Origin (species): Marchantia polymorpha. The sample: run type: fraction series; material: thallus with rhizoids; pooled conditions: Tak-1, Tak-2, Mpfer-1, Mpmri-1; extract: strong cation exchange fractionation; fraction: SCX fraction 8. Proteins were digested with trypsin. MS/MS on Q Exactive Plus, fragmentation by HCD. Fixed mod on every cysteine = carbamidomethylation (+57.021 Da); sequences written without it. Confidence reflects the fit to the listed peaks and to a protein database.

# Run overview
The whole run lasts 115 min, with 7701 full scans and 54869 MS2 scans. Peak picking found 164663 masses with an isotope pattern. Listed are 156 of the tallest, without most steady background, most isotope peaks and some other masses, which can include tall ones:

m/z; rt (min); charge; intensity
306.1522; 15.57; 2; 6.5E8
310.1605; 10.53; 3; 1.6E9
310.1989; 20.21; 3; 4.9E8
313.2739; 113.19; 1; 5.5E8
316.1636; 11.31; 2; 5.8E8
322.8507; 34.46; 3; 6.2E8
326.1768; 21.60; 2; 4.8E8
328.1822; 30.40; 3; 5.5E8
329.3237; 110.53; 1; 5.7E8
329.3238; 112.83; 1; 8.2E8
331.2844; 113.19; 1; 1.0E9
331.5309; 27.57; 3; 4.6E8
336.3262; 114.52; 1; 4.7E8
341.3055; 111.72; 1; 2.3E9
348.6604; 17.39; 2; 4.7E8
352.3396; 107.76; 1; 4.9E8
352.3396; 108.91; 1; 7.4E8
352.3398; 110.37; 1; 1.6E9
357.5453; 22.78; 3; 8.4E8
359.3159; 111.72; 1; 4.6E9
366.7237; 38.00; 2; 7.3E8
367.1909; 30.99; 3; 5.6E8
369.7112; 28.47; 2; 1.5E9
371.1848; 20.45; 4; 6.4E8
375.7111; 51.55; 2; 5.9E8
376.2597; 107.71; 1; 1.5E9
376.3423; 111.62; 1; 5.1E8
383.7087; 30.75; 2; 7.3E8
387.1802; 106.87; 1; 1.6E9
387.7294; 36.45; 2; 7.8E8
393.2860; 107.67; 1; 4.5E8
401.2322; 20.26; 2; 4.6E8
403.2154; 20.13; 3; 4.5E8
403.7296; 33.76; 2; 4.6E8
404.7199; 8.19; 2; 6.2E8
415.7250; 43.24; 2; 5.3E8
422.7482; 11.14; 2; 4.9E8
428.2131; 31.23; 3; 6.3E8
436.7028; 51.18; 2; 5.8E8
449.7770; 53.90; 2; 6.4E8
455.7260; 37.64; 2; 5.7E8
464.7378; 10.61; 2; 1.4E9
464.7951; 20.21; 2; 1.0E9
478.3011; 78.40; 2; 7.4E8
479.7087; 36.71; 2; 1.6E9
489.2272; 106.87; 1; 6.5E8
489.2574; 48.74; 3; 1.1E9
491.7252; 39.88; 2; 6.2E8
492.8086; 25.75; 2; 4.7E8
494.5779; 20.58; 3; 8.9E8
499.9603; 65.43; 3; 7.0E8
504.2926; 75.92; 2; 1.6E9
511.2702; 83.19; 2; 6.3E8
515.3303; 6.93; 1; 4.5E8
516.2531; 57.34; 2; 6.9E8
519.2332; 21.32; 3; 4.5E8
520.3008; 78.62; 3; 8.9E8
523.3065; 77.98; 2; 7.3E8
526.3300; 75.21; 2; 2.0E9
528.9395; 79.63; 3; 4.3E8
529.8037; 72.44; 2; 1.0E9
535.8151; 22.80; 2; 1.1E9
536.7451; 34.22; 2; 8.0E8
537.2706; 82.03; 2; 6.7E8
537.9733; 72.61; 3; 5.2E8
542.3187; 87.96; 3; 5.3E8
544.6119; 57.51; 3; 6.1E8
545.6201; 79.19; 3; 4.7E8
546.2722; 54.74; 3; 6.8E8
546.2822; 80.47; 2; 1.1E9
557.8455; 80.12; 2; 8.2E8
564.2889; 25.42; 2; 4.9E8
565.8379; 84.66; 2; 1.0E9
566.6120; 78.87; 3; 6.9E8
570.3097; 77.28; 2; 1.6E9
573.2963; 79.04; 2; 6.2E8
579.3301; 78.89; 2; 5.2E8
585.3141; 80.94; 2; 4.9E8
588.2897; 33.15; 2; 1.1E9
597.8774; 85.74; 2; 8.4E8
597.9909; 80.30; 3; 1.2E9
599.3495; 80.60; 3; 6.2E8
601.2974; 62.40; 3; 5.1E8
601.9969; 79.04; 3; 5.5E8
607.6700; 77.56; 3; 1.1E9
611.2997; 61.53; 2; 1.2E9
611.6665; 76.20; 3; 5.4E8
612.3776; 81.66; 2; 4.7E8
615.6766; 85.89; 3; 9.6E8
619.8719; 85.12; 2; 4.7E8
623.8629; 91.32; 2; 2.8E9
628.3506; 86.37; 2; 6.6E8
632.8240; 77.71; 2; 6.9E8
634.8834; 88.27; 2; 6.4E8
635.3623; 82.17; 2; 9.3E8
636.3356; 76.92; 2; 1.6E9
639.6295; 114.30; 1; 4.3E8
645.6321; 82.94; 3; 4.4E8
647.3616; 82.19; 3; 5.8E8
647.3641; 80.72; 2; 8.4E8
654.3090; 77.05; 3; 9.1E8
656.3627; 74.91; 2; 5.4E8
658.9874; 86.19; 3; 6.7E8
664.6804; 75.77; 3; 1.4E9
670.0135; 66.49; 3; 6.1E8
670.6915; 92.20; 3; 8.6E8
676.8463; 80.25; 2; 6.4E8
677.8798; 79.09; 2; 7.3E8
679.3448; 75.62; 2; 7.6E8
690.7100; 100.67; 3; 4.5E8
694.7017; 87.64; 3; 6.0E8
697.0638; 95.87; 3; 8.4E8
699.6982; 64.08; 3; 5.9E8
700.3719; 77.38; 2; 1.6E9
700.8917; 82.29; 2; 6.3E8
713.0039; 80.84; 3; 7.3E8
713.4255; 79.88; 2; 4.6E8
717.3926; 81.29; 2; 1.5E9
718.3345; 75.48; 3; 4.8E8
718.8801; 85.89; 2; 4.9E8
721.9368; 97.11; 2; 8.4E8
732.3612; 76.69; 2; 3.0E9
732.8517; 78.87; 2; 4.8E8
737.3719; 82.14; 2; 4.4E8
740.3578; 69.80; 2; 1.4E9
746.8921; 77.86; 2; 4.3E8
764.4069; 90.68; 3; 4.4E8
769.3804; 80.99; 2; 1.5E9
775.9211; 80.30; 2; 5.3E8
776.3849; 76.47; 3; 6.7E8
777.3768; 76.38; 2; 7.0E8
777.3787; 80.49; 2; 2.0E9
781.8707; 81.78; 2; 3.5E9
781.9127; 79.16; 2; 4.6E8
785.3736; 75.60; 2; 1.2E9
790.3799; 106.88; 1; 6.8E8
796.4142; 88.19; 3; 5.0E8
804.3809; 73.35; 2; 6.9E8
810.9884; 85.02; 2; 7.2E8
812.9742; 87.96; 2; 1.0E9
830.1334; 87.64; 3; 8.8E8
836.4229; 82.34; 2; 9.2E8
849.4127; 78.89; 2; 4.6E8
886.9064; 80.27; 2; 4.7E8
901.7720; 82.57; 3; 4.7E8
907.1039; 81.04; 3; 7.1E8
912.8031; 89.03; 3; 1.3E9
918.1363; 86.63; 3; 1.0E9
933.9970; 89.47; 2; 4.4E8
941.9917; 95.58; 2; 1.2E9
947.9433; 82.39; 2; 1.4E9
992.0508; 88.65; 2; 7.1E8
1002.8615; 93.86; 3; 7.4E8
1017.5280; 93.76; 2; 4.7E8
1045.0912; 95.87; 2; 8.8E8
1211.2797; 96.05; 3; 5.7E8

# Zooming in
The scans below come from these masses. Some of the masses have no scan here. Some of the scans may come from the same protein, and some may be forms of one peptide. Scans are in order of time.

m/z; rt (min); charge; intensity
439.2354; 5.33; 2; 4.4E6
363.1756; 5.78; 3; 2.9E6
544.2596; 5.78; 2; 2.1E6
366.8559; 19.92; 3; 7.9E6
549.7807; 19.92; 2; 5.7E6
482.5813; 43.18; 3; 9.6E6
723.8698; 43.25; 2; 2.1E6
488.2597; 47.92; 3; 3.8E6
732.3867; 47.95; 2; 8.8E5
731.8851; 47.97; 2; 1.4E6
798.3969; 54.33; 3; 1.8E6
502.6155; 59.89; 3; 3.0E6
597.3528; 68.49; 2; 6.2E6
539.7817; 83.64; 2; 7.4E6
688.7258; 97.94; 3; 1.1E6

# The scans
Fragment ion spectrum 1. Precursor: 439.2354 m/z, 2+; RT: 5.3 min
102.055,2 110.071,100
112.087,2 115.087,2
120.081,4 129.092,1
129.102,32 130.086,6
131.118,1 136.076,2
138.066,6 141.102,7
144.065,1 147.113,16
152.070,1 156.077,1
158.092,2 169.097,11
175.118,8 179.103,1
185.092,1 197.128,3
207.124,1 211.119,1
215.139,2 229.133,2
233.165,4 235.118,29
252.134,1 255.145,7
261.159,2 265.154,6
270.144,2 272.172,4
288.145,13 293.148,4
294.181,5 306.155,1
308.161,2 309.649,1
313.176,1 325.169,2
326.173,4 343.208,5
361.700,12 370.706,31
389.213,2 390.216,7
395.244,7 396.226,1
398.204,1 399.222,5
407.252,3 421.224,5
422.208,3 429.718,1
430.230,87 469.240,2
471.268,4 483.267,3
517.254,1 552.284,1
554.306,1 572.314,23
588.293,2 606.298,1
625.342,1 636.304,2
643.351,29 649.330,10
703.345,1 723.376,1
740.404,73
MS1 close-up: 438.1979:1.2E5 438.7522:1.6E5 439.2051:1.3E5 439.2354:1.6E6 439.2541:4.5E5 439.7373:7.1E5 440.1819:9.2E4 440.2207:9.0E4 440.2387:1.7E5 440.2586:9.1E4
Candidate: HPATQAPR
Estimated probability: 99%
Peak labels:
- y1+, 175.12
- y2+, 272.17
- y3+, 343.21
- y4+, 471.27
- y5+, 572.31
- y6+, 643.35
- y7+, 740.40
- y7++, 370.71
- b2+, 235.12
- b3+, 306.16
- b6+, 606.30
- b7+, 703.35
- y1-NH3+, 158.09
- y2-NH3+, 255.15
- y5-H2O+, 554.31
- y6-H2O+, 625.34
- y6-H2O++, 313.18
- y7-NH3+, 723.38
- y7-H2O++, 361.70
- b3-H2O+, 288.15
- b5-H2O+, 517.25
- b6-H2O+, 588.29
- a2+, 207.12
- precursor-H2O++, 430.23
- int. PA-CO, 141.10
- int. PA, 169.10
- int. PAT-H2O, 252.13
- int. PAT, 270.14
- int. PATQ, 398.20
- int. PATQA, 469.24
- H immonium, 110.07
- R-NH3 immonium, 112.09

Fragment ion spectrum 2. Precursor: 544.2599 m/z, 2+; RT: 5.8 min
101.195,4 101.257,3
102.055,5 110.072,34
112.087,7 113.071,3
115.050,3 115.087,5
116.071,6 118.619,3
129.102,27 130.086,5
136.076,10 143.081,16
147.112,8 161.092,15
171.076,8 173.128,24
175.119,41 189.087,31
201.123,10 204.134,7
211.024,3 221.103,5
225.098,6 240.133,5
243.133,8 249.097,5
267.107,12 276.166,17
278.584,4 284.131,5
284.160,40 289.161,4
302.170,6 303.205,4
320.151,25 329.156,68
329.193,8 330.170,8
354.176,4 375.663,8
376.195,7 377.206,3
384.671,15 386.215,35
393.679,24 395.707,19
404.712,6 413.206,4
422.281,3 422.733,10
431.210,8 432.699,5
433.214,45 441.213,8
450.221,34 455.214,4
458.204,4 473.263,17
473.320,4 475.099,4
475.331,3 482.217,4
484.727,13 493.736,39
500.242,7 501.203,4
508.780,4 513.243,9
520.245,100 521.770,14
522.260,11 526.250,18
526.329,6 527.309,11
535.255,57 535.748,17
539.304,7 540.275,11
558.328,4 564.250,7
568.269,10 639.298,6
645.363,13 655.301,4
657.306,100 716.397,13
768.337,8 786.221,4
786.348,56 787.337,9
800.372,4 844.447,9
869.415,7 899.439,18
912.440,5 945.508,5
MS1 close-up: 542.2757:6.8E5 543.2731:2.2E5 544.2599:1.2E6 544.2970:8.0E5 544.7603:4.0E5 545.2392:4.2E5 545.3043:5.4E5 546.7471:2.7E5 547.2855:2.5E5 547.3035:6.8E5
Candidate: TSLEHSGSGGR
Estimated probability: 99%
Peak labels:
- y1+, 175.12
- y3+, 289.16
- y4+, 376.20
- y5+, 433.21
- y6+, 520.25
- y7+, 657.31
- y7++, 329.16
- y8+, 786.35
- y8++, 393.68
- y9+, 899.44
- y9++, 450.22
- y10++, 493.74
- b2+, 189.09
- b3+, 302.17
- b4+, 431.21
- b5+, 568.27
- b6+, 655.30
- y7-H2O+, 639.30
- y7-H2O++, 320.15
- y8-H2O+, 768.34
- y8-H2O++, 384.67
- y9-H2O++, 441.21
- y10-H2O++, 484.73
- b2-H2O+, 171.08
- b3-H2O+, 284.16
- b4-H2O+, 413.21
- a2+, 161.09
- a5+, 540.28
- precursor-H2O++, 535.26
- precursor-NH3++, 535.75
- int. GG, 115.05
- int. SL-CO, 173.13
- int. SL, 201.12
- int. HS, 225.10
- int. LE, 243.13
- int. EH-H2O, 249.10
- int. EH, 267.11
- E immonium, 102.06
- H immonium, 110.07
- R-NH3 immonium, 112.09

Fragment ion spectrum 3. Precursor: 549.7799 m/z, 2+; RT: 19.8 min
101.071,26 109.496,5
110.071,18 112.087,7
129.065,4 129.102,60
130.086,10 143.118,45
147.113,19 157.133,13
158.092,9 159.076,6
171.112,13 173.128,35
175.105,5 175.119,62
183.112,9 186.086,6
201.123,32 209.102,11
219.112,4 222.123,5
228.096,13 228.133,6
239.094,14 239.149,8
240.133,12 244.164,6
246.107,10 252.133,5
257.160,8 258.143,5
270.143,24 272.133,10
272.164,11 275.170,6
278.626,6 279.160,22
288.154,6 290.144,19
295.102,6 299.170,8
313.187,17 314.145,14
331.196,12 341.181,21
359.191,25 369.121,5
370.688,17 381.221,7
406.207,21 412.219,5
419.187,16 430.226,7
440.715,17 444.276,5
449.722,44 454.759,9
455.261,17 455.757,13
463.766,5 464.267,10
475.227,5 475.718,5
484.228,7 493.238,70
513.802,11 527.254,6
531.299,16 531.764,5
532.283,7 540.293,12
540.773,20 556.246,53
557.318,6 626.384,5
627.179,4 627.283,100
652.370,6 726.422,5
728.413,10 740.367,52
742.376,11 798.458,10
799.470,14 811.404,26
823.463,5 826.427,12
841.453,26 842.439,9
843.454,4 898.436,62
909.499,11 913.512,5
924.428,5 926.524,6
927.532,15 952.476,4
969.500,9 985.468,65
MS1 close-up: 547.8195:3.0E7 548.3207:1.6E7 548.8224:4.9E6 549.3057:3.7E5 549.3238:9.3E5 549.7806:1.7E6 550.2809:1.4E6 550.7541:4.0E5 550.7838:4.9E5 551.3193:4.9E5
Candidate: ISSAIAHEDR
Estimated probability: 99%
Peak labels:
- y1+, 175.12
- y2+, 290.14
- y3+, 419.19
- y4+, 556.25
- y5+, 627.28
- y5++, 314.15
- y6+, 740.37
- y6++, 370.69
- y7+, 811.40
- y7++, 406.21
- y8+, 898.44
- y8++, 449.72
- y9+, 985.47
- y9++, 493.24
- b2+, 201.12
- b3+, 288.15
- b4+, 359.19
- y1-NH3+, 158.09
- y2-H2O+, 272.13
- y8-H2O++, 440.72
- y9-H2O++, 484.23
- b2-H2O+, 183.11
- b3-H2O+, 270.14
- b4-H2O+, 341.18
- a2+, 173.13
- a4+, 331.20
- precursor-H2O++, 540.77
- int. SA, 159.08
- int. AH, 209.10
- int. SSA-H2O, 228.10
- int. SSA, 246.11
- H immonium, 110.07
- R-NH3 immonium, 112.09

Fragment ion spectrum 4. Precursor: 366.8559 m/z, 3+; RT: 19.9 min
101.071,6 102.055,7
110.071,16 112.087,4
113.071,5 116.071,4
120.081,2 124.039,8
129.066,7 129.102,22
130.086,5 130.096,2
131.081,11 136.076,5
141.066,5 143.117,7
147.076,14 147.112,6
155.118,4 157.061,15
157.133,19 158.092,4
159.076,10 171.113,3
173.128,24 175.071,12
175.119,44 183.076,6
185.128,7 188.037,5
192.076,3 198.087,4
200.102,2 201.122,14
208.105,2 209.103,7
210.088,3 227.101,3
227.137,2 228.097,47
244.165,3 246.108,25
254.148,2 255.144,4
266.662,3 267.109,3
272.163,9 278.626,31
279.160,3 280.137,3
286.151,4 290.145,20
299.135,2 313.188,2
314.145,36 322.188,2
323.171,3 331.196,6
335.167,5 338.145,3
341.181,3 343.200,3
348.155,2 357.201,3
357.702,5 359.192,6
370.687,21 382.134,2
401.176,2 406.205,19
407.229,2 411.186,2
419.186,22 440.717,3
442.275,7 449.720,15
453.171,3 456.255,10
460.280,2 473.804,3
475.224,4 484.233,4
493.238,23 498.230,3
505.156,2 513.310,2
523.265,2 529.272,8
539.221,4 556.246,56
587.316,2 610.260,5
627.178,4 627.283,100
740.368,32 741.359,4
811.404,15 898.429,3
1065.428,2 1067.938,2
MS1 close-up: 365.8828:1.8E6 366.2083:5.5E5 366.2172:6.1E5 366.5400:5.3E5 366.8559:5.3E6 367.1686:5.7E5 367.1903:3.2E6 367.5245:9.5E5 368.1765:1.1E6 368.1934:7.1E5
Same neutral mass as scan 3, in a different charge state and at about the same time. Shared peaks include scan 3's y5++, y6+, y6++, y7+, y7++, y8+, y8++ and y9++.
Candidate: ISSAIAHEDR
Estimated probability: 99%
Peak labels:
- y1+, 175.12
- y2+, 290.15
- y3+, 419.19
- y4+, 556.25
- y4++, 278.63
- y5+, 627.28
- y5++, 314.15
- y6+, 740.37
- y6++, 370.69
- y7+, 811.40
- y7++, 406.21
- y8+, 898.43
- y8++, 449.72
- y9++, 493.24
- b2+, 201.12
- b4+, 359.19
- y1-NH3+, 158.09
- y3-H2O+, 401.18
- y4-NH3+, 539.22
- y5-NH3+, 610.26
- y8-H2O++, 440.72
- y9-H2O++, 484.23
- b4-H2O+, 341.18
- a2+, 173.13
- a4+, 331.20
- int. SA-CO, 131.08
- int. SA-H2O, 141.07
- int. SS-CO, 147.08
- int. SS-H2O, 157.06
- int. AI-CO, 157.13
- int. SA, 159.08
- int. SS, 175.07
- int. AI, 185.13
- int. AH, 209.10
- int. SSA-H2O, 228.10
- int. SSA, 246.11
- int. HE, 267.11
- int. IAH, 322.19
- int. AHE, 338.15
- int. HED, 382.13
- int. AHED, 453.17
- E immonium, 102.06
- H immonium, 110.07
- R-NH3 immonium, 112.09

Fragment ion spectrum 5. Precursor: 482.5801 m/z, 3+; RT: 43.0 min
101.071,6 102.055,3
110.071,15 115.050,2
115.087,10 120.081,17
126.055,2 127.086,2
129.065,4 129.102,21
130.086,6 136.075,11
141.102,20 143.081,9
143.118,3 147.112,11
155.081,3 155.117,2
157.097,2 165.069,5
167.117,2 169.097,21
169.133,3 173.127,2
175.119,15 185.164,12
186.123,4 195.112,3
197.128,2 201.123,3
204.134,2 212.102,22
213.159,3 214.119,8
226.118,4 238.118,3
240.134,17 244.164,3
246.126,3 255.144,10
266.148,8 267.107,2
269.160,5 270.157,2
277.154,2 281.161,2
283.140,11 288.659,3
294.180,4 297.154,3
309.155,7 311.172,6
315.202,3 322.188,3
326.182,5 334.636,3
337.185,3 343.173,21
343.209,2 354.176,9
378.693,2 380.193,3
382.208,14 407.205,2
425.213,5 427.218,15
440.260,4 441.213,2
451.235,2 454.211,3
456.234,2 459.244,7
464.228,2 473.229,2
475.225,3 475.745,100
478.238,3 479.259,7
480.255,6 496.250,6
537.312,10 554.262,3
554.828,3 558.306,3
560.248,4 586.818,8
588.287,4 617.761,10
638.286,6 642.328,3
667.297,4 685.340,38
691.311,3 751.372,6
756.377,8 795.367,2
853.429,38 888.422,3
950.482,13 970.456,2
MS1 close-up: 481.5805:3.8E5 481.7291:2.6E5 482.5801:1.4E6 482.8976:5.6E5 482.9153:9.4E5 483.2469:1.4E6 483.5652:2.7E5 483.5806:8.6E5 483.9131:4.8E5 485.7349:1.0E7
Candidate: GGPAAAAPPAPEHFR
Estimated probability: 99%
Peak labels:
- y1+, 175.12
- y2+, 322.19
- y3+, 459.24
- y4+, 588.29
- y5+, 685.34
- y5++, 343.17
- y6+, 756.38
- y6++, 378.69
- y7+, 853.43
- y7++, 427.22
- y8+, 950.48
- y8++, 475.75
- b2+, 115.05
- b3+, 212.10
- b4+, 283.14
- b5+, 354.18
- b6+, 425.21
- b7+, 496.25
- b6-H2O+, 407.21
- b7-H2O+, 478.24
- a4+, 255.14
- a5+, 326.18
- int. AA-CO, 115.09
- int. GP-CO, 127.09
- int. PA-CO, 141.10
- int. AA, 143.08
- int. GP, 155.08
- int. PP-CO, 167.12
- int. PA, 169.10
- int. PP, 195.11
- int. AAA, 214.12
- int. GPA, 226.12
- int. PAA, 240.13
- int. APP, 266.15
- int. EH, 267.11
- int. GPAA, 297.15
- int. PAAA, 311.17
- int. AAPP, 337.19
- int. PAAAA, 382.21
- int. PAAAAP, 479.26
- E immonium, 102.06
- H immonium, 110.07
- F immonium, 120.08

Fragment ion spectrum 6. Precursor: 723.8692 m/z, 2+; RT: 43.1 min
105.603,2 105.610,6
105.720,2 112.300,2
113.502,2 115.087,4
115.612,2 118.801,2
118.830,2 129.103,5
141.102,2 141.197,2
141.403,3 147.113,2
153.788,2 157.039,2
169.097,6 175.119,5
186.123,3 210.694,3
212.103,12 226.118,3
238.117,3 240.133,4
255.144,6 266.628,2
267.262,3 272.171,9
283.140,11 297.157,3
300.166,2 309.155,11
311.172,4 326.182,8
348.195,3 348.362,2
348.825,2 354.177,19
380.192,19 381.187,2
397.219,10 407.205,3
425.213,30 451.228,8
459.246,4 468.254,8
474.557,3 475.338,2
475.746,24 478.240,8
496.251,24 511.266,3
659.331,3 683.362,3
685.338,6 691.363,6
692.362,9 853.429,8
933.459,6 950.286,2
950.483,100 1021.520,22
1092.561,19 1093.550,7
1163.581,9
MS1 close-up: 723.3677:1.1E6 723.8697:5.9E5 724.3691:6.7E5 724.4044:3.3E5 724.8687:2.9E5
Candidate: GGPAAAAPPAPEHFR as its M+1 isotope
Estimated probability: 99%
Peak labels:
- y1+, 175.12
- y3+, 459.25
- y5+, 685.34
- y7+, 853.43
- y8+, 950.48
- y8++, 475.75
- y9+, 1021.52
- y9++, 511.27
- y10+, 1092.56
- b3+, 212.10
- b4+, 283.14
- b5+, 354.18
- b6+, 425.21
- b7+, 496.25
- y8-NH3+, 933.46
- b6-H2O+, 407.21
- b7-H2O+, 478.24
- a4+, 255.14
- a5+, 326.18
- a6+, 397.22
- a7+, 468.25
- int. PA-CO, 141.10
- int. PA, 169.10
- int. GPA, 226.12
- int. PAA, 240.13
- int. GPAA, 297.16
- int. PAAA, 311.17

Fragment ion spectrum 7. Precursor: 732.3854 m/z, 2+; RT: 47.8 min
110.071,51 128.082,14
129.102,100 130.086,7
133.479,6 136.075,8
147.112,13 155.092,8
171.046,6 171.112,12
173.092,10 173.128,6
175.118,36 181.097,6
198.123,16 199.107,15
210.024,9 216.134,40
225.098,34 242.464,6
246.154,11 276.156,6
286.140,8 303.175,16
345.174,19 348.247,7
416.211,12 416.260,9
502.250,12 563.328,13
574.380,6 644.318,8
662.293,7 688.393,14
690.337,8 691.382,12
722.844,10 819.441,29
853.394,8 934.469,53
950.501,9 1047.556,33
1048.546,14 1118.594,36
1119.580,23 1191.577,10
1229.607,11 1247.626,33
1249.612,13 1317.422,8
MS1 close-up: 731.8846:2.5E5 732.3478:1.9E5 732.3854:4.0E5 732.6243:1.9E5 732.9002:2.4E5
Candidate: SKEALDQQFIQR as its M+1 isotope
Estimated probability: 99%
Peak labels:
- y1+, 175.12
- y2+, 303.18
- y3+, 416.26
- y4+, 563.33
- y5+, 691.38
- y6+, 819.44
- y7+, 934.47
- y8+, 1047.56
- y9+, 1118.59
- y10+, 1247.63
- b2+, 216.13
- b3+, 345.17
- b4+, 416.21
- b6+, 644.32
- y10-H2O+, 1229.61
- b2-H2O+, 198.12
- b2-NH3+, 199.11

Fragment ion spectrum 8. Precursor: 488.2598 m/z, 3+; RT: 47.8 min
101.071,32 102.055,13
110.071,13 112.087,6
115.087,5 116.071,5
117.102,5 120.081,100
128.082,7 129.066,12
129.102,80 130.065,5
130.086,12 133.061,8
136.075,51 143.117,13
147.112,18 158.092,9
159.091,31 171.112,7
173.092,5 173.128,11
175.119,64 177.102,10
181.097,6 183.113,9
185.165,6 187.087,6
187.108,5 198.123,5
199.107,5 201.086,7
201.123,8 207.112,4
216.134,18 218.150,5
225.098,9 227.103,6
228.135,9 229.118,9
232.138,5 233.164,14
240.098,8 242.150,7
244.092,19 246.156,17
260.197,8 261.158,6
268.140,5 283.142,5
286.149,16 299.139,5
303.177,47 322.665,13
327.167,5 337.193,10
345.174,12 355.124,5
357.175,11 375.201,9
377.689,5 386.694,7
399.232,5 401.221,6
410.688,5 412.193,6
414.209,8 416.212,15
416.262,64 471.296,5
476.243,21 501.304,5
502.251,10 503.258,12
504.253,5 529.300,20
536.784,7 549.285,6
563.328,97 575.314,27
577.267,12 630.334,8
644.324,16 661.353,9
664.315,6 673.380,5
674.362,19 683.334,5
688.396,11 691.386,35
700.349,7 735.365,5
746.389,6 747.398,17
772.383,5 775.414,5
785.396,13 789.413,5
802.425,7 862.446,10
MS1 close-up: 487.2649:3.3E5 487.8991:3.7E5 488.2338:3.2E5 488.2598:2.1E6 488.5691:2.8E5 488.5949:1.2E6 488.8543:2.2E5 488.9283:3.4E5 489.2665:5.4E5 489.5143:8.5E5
Candidate: SKEALDQQFIQR
Estimated probability: 99%
Peak labels:
- y1+, 175.12
- y2+, 303.18
- y3+, 416.26
- y4+, 563.33
- y5+, 691.39
- b2+, 216.13
- b3+, 345.17
- b3++, 173.09
- b4+, 416.21
- b5+, 529.30
- b6+, 644.32
- b6++, 322.67
- b7+, 772.38
- b7++, 386.69
- y1-NH3+, 158.09
- y2-NH3+, 286.15
- y3-NH3+, 399.23
- y5-NH3+, 674.36
- y6-NH3+, 802.43
- b2-H2O+, 198.12
- b2-NH3+, 199.11
- b3-H2O+, 327.17
- b7-H2O++, 377.69
- a5+, 501.30
- int. EA, 201.09
- int. LD-CO, 201.12
- int. LD, 229.12
- int. FI-CO, 233.16
- int. IQ, 242.15
- int. DQ, 244.09
- int. FI, 261.16
- int. LDQ, 357.18
- Q immonium, 101.07
- E immonium, 102.06
- R-NH3 immonium, 112.09
- F immonium, 120.08

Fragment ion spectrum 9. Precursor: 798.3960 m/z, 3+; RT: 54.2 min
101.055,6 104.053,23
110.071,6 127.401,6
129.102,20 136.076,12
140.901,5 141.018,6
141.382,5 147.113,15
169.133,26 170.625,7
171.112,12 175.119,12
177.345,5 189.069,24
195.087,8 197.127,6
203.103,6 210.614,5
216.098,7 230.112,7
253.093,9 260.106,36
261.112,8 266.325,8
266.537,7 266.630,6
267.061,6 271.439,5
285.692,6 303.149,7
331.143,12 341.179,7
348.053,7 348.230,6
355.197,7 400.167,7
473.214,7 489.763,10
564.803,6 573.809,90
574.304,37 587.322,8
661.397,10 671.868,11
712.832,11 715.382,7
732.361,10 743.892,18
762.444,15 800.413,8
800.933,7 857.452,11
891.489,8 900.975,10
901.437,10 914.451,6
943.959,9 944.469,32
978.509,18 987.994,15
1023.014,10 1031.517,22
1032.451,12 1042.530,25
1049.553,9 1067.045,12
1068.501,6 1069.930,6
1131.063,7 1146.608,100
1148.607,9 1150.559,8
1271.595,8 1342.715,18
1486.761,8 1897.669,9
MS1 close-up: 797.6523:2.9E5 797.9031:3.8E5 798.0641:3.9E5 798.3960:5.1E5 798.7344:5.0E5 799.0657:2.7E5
Candidate: MGAASSSSNLGSPVPASETSASLRK as its M+1 isotope
Estimated probability: 99%
Peak labels:
- y1+, 147.11
- y6+, 661.40
- y7+, 762.44
- y8+, 891.49
- y9+, 978.51
- y9++, 489.76
- y10+, 1049.55
- y11+, 1146.61
- y11++, 573.81
- y13+, 1342.72
- y13++, 671.87
- y14++, 715.38
- y15+, 1486.76
- y15++, 743.89
- y17++, 857.45
- y18++, 900.98
- y20++, 987.99
- y21++, 1031.52
- y22++, 1067.05
- y24++, 1131.06
- b2+, 189.07
- b3+, 260.11
- b4+, 331.14
- y1-H2O+, 129.10
- y11-H2O++, 564.80
- y21-NH3++, 1023.01
- b5-H2O+, 400.17
- b12-H2O+, 1032.45
- a4+, 303.15
- int. PV-CO, 169.13
- int. LG, 171.11
- int. PV, 197.13
- int. AAS, 230.11
- int. GSPV, 341.18
- int. LGSP, 355.20
- M immonium, 104.05

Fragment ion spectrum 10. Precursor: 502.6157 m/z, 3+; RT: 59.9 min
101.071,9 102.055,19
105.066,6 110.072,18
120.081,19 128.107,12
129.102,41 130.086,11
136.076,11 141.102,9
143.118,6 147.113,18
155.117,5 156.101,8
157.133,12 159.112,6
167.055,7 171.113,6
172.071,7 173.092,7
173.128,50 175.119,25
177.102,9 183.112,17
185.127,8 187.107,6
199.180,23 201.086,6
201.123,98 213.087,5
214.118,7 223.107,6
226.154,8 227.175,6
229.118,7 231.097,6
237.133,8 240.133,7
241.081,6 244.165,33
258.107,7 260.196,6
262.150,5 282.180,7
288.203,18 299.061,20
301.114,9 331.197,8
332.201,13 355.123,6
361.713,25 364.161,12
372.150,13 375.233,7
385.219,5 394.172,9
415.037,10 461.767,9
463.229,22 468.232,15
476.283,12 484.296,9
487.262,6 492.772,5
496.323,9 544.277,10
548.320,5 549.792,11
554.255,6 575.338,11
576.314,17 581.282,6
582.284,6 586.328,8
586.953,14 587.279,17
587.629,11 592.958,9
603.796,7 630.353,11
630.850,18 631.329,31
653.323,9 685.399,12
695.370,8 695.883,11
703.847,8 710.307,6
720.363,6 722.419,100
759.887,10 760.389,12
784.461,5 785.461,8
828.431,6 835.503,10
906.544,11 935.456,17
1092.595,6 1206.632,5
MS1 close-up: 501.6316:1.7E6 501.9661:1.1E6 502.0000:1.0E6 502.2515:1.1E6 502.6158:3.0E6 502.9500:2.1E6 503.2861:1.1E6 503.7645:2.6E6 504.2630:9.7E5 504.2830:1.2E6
Candidate: VTVNGEAIPEHVIK
Estimated probability: 99%
Peak labels:
- y1+, 147.11
- y2+, 260.20
- y4+, 496.32
- y6+, 722.42
- y6++, 361.71
- y7+, 835.50
- y8+, 906.54
- y10+, 1092.60
- b2+, 201.12
- y1-H2O+, 129.10
- y1-NH3+, 130.09
- y13-NH3++, 695.37
- b2-H2O+, 183.11
- b3-H2O+, 282.18
- b6-H2O+, 582.28
- b7-H2O+, 653.32
- a2+, 173.13
- int. GEA, 258.11
- int. NGE, 301.11
- int. PEH, 364.16
- int. NGEA, 372.15
- int. PEHV, 463.23
- int. PEHVI, 576.31
- E immonium, 102.06
- H immonium, 110.07

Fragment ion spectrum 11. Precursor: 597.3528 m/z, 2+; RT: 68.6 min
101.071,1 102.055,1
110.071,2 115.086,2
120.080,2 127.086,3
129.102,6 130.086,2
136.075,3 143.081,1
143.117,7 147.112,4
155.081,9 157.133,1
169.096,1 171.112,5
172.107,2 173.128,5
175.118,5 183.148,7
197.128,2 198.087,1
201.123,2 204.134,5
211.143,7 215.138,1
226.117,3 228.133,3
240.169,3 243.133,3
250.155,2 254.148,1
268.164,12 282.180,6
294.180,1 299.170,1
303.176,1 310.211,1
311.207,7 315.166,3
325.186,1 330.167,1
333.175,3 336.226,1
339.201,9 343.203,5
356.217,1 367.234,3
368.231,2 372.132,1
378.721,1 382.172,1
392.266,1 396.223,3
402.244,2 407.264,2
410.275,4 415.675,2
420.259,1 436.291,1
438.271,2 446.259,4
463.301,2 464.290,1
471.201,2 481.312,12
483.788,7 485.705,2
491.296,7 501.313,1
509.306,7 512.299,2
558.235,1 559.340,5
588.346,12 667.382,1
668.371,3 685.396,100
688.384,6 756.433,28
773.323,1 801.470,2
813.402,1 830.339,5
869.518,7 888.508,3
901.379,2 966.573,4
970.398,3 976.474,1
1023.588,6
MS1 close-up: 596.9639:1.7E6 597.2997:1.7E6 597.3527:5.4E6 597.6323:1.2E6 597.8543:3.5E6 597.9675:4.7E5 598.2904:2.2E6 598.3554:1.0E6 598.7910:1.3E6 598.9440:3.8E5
Candidate: GLGPLAPSVVQR
Estimated probability: 99%
Peak labels:
- y1+, 175.12
- y2+, 303.18
- y3+, 402.24
- y4+, 501.31
- y5+, 588.35
- y6+, 685.40
- y6++, 343.20
- y7+, 756.43
- y7++, 378.72
- y8+, 869.52
- y9+, 966.57
- y9++, 483.79
- y10+, 1023.59
- y10++, 512.30
- b2+, 171.11
- b3+, 228.13
- b4+, 325.19
- b5+, 438.27
- b6+, 509.31
- y6-H2O+, 667.38
- y6-NH3+, 668.37
- b5-H2O+, 420.26
- b6-H2O+, 491.30
- a2+, 143.12
- a5+, 410.28
- a6+, 481.31
- int. GP-CO, 127.09
- int. GP, 155.08
- int. AP, 169.10
- int. PL-CO, 183.15
- int. PL, 211.14
- int. LGP, 268.16
- int. PLA, 282.18
- int. GPLA, 339.20
- Q immonium, 101.07
Probable co-eluting peptide: M(ox)SHVSTGGGASLELLEGK (3+, m/z 596.96): y1+ 147.11, y2+ 204.13, y3+ 333.18, b3+ 372.13, y4+ 446.26, b4+ 471.20, b5+ 558.24, y5+ 559.34, y6+ 688.38, b8+ 773.32, y7+ 801.47, b9+ 830.34, b10+ 901.38

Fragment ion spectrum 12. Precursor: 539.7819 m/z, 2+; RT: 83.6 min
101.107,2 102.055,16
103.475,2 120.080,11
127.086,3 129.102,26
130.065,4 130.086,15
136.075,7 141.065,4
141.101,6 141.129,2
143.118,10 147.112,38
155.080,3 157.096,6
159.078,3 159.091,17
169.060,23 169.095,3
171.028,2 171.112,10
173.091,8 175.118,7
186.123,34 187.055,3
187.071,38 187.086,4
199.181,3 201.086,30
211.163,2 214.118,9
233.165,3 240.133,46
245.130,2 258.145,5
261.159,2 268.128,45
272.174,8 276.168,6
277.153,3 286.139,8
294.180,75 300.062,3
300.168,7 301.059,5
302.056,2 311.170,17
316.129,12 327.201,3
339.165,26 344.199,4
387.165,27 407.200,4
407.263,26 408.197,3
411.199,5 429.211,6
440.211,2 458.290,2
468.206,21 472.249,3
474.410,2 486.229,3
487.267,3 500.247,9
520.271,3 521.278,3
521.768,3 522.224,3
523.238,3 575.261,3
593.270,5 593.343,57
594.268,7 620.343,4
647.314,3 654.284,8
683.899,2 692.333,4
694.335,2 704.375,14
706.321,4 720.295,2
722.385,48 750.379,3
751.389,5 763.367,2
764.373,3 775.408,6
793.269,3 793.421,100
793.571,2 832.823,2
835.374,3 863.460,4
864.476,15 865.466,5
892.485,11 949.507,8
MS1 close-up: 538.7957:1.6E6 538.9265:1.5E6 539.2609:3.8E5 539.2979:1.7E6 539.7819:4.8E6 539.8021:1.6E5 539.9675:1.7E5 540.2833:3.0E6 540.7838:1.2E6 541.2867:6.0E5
Candidate: EGVAEWIFK
Estimated probability: 99%
Peak labels:
- y1+, 147.11
- y2+, 294.18
- y3+, 407.26
- y4+, 593.34
- y5+, 722.39
- y6+, 793.42
- y7+, 892.49
- y8+, 949.51
- b2+, 187.07
- b3+, 286.14
- y1-H2O+, 129.10
- y1-NH3+, 130.09
- y2-H2O+, 276.17
- y2-NH3+, 277.15
- y5-H2O+, 704.38
- y6-H2O+, 775.41
- b2-H2O+, 169.06
- b3-H2O+, 268.13
- b4-H2O+, 339.17
- b5-H2O+, 468.21
- b6-H2O+, 654.28
- a1+, 102.06
- a2+, 159.08
- a3+, 258.15
- int. VA-CO, 143.12
- int. GV, 157.10
- int. VA, 171.11
- int. AE-CO, 173.09
- int. AE, 201.09
- int. IF-CO, 233.17
- int. IF, 261.16
- int. WI-CO, 272.17
- int. WI, 300.17
- int. EW, 316.13
- int. AEW, 387.17
- int. EWI-H2O, 411.20
- int. EWI, 429.21
- int. VAEW, 486.23
- int. AEWI, 500.25
- K immonium, 101.11
- F immonium, 120.08
- W immonium, 159.09

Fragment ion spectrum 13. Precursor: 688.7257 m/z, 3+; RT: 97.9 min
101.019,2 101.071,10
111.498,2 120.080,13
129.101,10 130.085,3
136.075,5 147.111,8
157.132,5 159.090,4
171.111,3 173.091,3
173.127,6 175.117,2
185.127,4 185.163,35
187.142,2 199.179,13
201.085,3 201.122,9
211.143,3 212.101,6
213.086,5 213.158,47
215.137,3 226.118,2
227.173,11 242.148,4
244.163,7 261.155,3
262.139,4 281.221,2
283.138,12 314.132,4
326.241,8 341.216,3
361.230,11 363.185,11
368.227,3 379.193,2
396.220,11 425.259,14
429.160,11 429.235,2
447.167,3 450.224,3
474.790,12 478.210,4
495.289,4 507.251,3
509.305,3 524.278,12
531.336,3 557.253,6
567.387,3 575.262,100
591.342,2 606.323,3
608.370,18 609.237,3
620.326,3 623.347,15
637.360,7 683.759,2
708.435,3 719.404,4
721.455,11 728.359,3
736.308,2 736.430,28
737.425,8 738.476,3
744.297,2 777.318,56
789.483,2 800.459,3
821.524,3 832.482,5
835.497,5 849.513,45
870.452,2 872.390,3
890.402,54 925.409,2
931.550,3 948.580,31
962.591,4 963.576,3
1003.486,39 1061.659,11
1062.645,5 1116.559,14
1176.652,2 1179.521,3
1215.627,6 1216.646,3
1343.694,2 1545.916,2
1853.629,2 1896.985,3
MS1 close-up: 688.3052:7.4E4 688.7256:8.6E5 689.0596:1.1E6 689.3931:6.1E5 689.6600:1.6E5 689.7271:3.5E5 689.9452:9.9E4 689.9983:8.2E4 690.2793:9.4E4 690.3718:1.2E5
Candidate: IVLPNALQVLLISDPDTDK
Estimated probability: 99%
Peak labels:
- y1+, 147.11
- y2+, 262.14
- y3+, 363.19
- y4+, 478.21
- y5+, 575.26
- y7+, 777.32
- y8+, 890.40
- y9+, 1003.49
- y10+, 1116.56
- y11+, 1215.63
- y12+, 1343.69
- b2+, 213.16
- b3+, 326.24
- b6+, 608.37
- b7+, 721.46
- b8+, 849.51
- b9+, 948.58
- b10+, 1061.66
- y1-H2O+, 129.10
- y1-NH3+, 130.09
- y3-H2O++, 173.09
- y5-H2O+, 557.25
- y8-H2O+, 872.39
- b6-NH3+, 591.34
- b8-NH3+, 832.48
- b9-NH3+, 931.55
- a2+, 185.16
- int. AL-CO, 157.13
- int. IS-CO, 173.13
- int. AL, 185.13
- int. LL-CO, 199.18
- int. IS, 201.12
- int. LP, 211.14
- int. PN, 212.10
- int. DP, 213.09
- int. LL, 227.17
- int. LQ, 242.15
- int. PNA, 283.14
- int. PDT, 314.13
- int. LQV, 341.22
- int. LPNA, 396.22
- int. DPDT, 429.16
- int. PNALQ, 524.28
- int. PNALQV, 623.35
- Q immonium, 101.07

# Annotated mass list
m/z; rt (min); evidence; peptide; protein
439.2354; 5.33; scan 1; HPATQAPR; Zinc-ribbon domain-containing protein (A0AAF6AS88)
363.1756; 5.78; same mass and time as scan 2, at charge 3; TSLEHSGSGGR; Zinc-ribbon domain-containing protein (A0AAF6AS88)
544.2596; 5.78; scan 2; TSLEHSGSGGR; Zinc-ribbon domain-containing protein (A0AAF6AS88)
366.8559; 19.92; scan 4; ISSAIAHEDR; Zinc-ribbon domain-containing protein (A0AAF6AS88)
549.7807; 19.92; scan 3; ISSAIAHEDR; Zinc-ribbon domain-containing protein (A0AAF6AS88)
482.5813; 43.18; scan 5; GGPAAAAPPAPEHFR; Zinc-ribbon domain-containing protein (A0AAF6AS88)
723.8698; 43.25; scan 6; GGPAAAAPPAPEHFR as its M+1 isotope; Zinc-ribbon domain-containing protein (A0AAF6AS88)
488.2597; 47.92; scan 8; SKEALDQQFIQR; Zinc-ribbon domain-containing protein (A0AAF6AS88)
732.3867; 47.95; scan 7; SKEALDQQFIQR as its M+1 isotope; Zinc-ribbon domain-containing protein (A0AAF6AS88)
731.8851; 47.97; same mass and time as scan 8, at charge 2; SKEALDQQFIQR; Zinc-ribbon domain-containing protein (A0AAF6AS88)
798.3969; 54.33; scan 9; MGAASSSSNLGSPVPASETSASLRK as its M+1 isotope; Zinc-ribbon domain-containing protein (A0AAF6AS88)
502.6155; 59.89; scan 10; VTVNGEAIPEHVIK; Zinc-ribbon domain-containing protein (A0AAF6AS88)
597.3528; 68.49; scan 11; GLGPLAPSVVQR; Zinc-ribbon domain-containing protein (A0AAF6AS88)
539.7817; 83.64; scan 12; EGVAEWIFK; Insulin degrading enzyme (A0A2R6XDF0)
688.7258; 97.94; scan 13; IVLPNALQVLLISDPDTDK; Insulin degrading enzyme (A0A2R6XDF0)

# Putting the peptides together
- Scans 1, 2, 3, 4, 5, 6, 7, 8, 9, 10 and 11: 8 peptides of Zinc-ribbon domain-containing protein (Mp_1g20340, A0AAF6AS88). These scans cover residues 127-141, 245-252, 407-416, 440-451, 566-590, 918-928, 1065-1078 and 1181-1192 of its 1201 residues.
- Scans 12 and 13: 2 peptides of Insulin degrading enzyme (MARPO_0021s0007, A0A2R6XDF0). These scans cover residues 40-58 and 377-385 of its 1013 residues.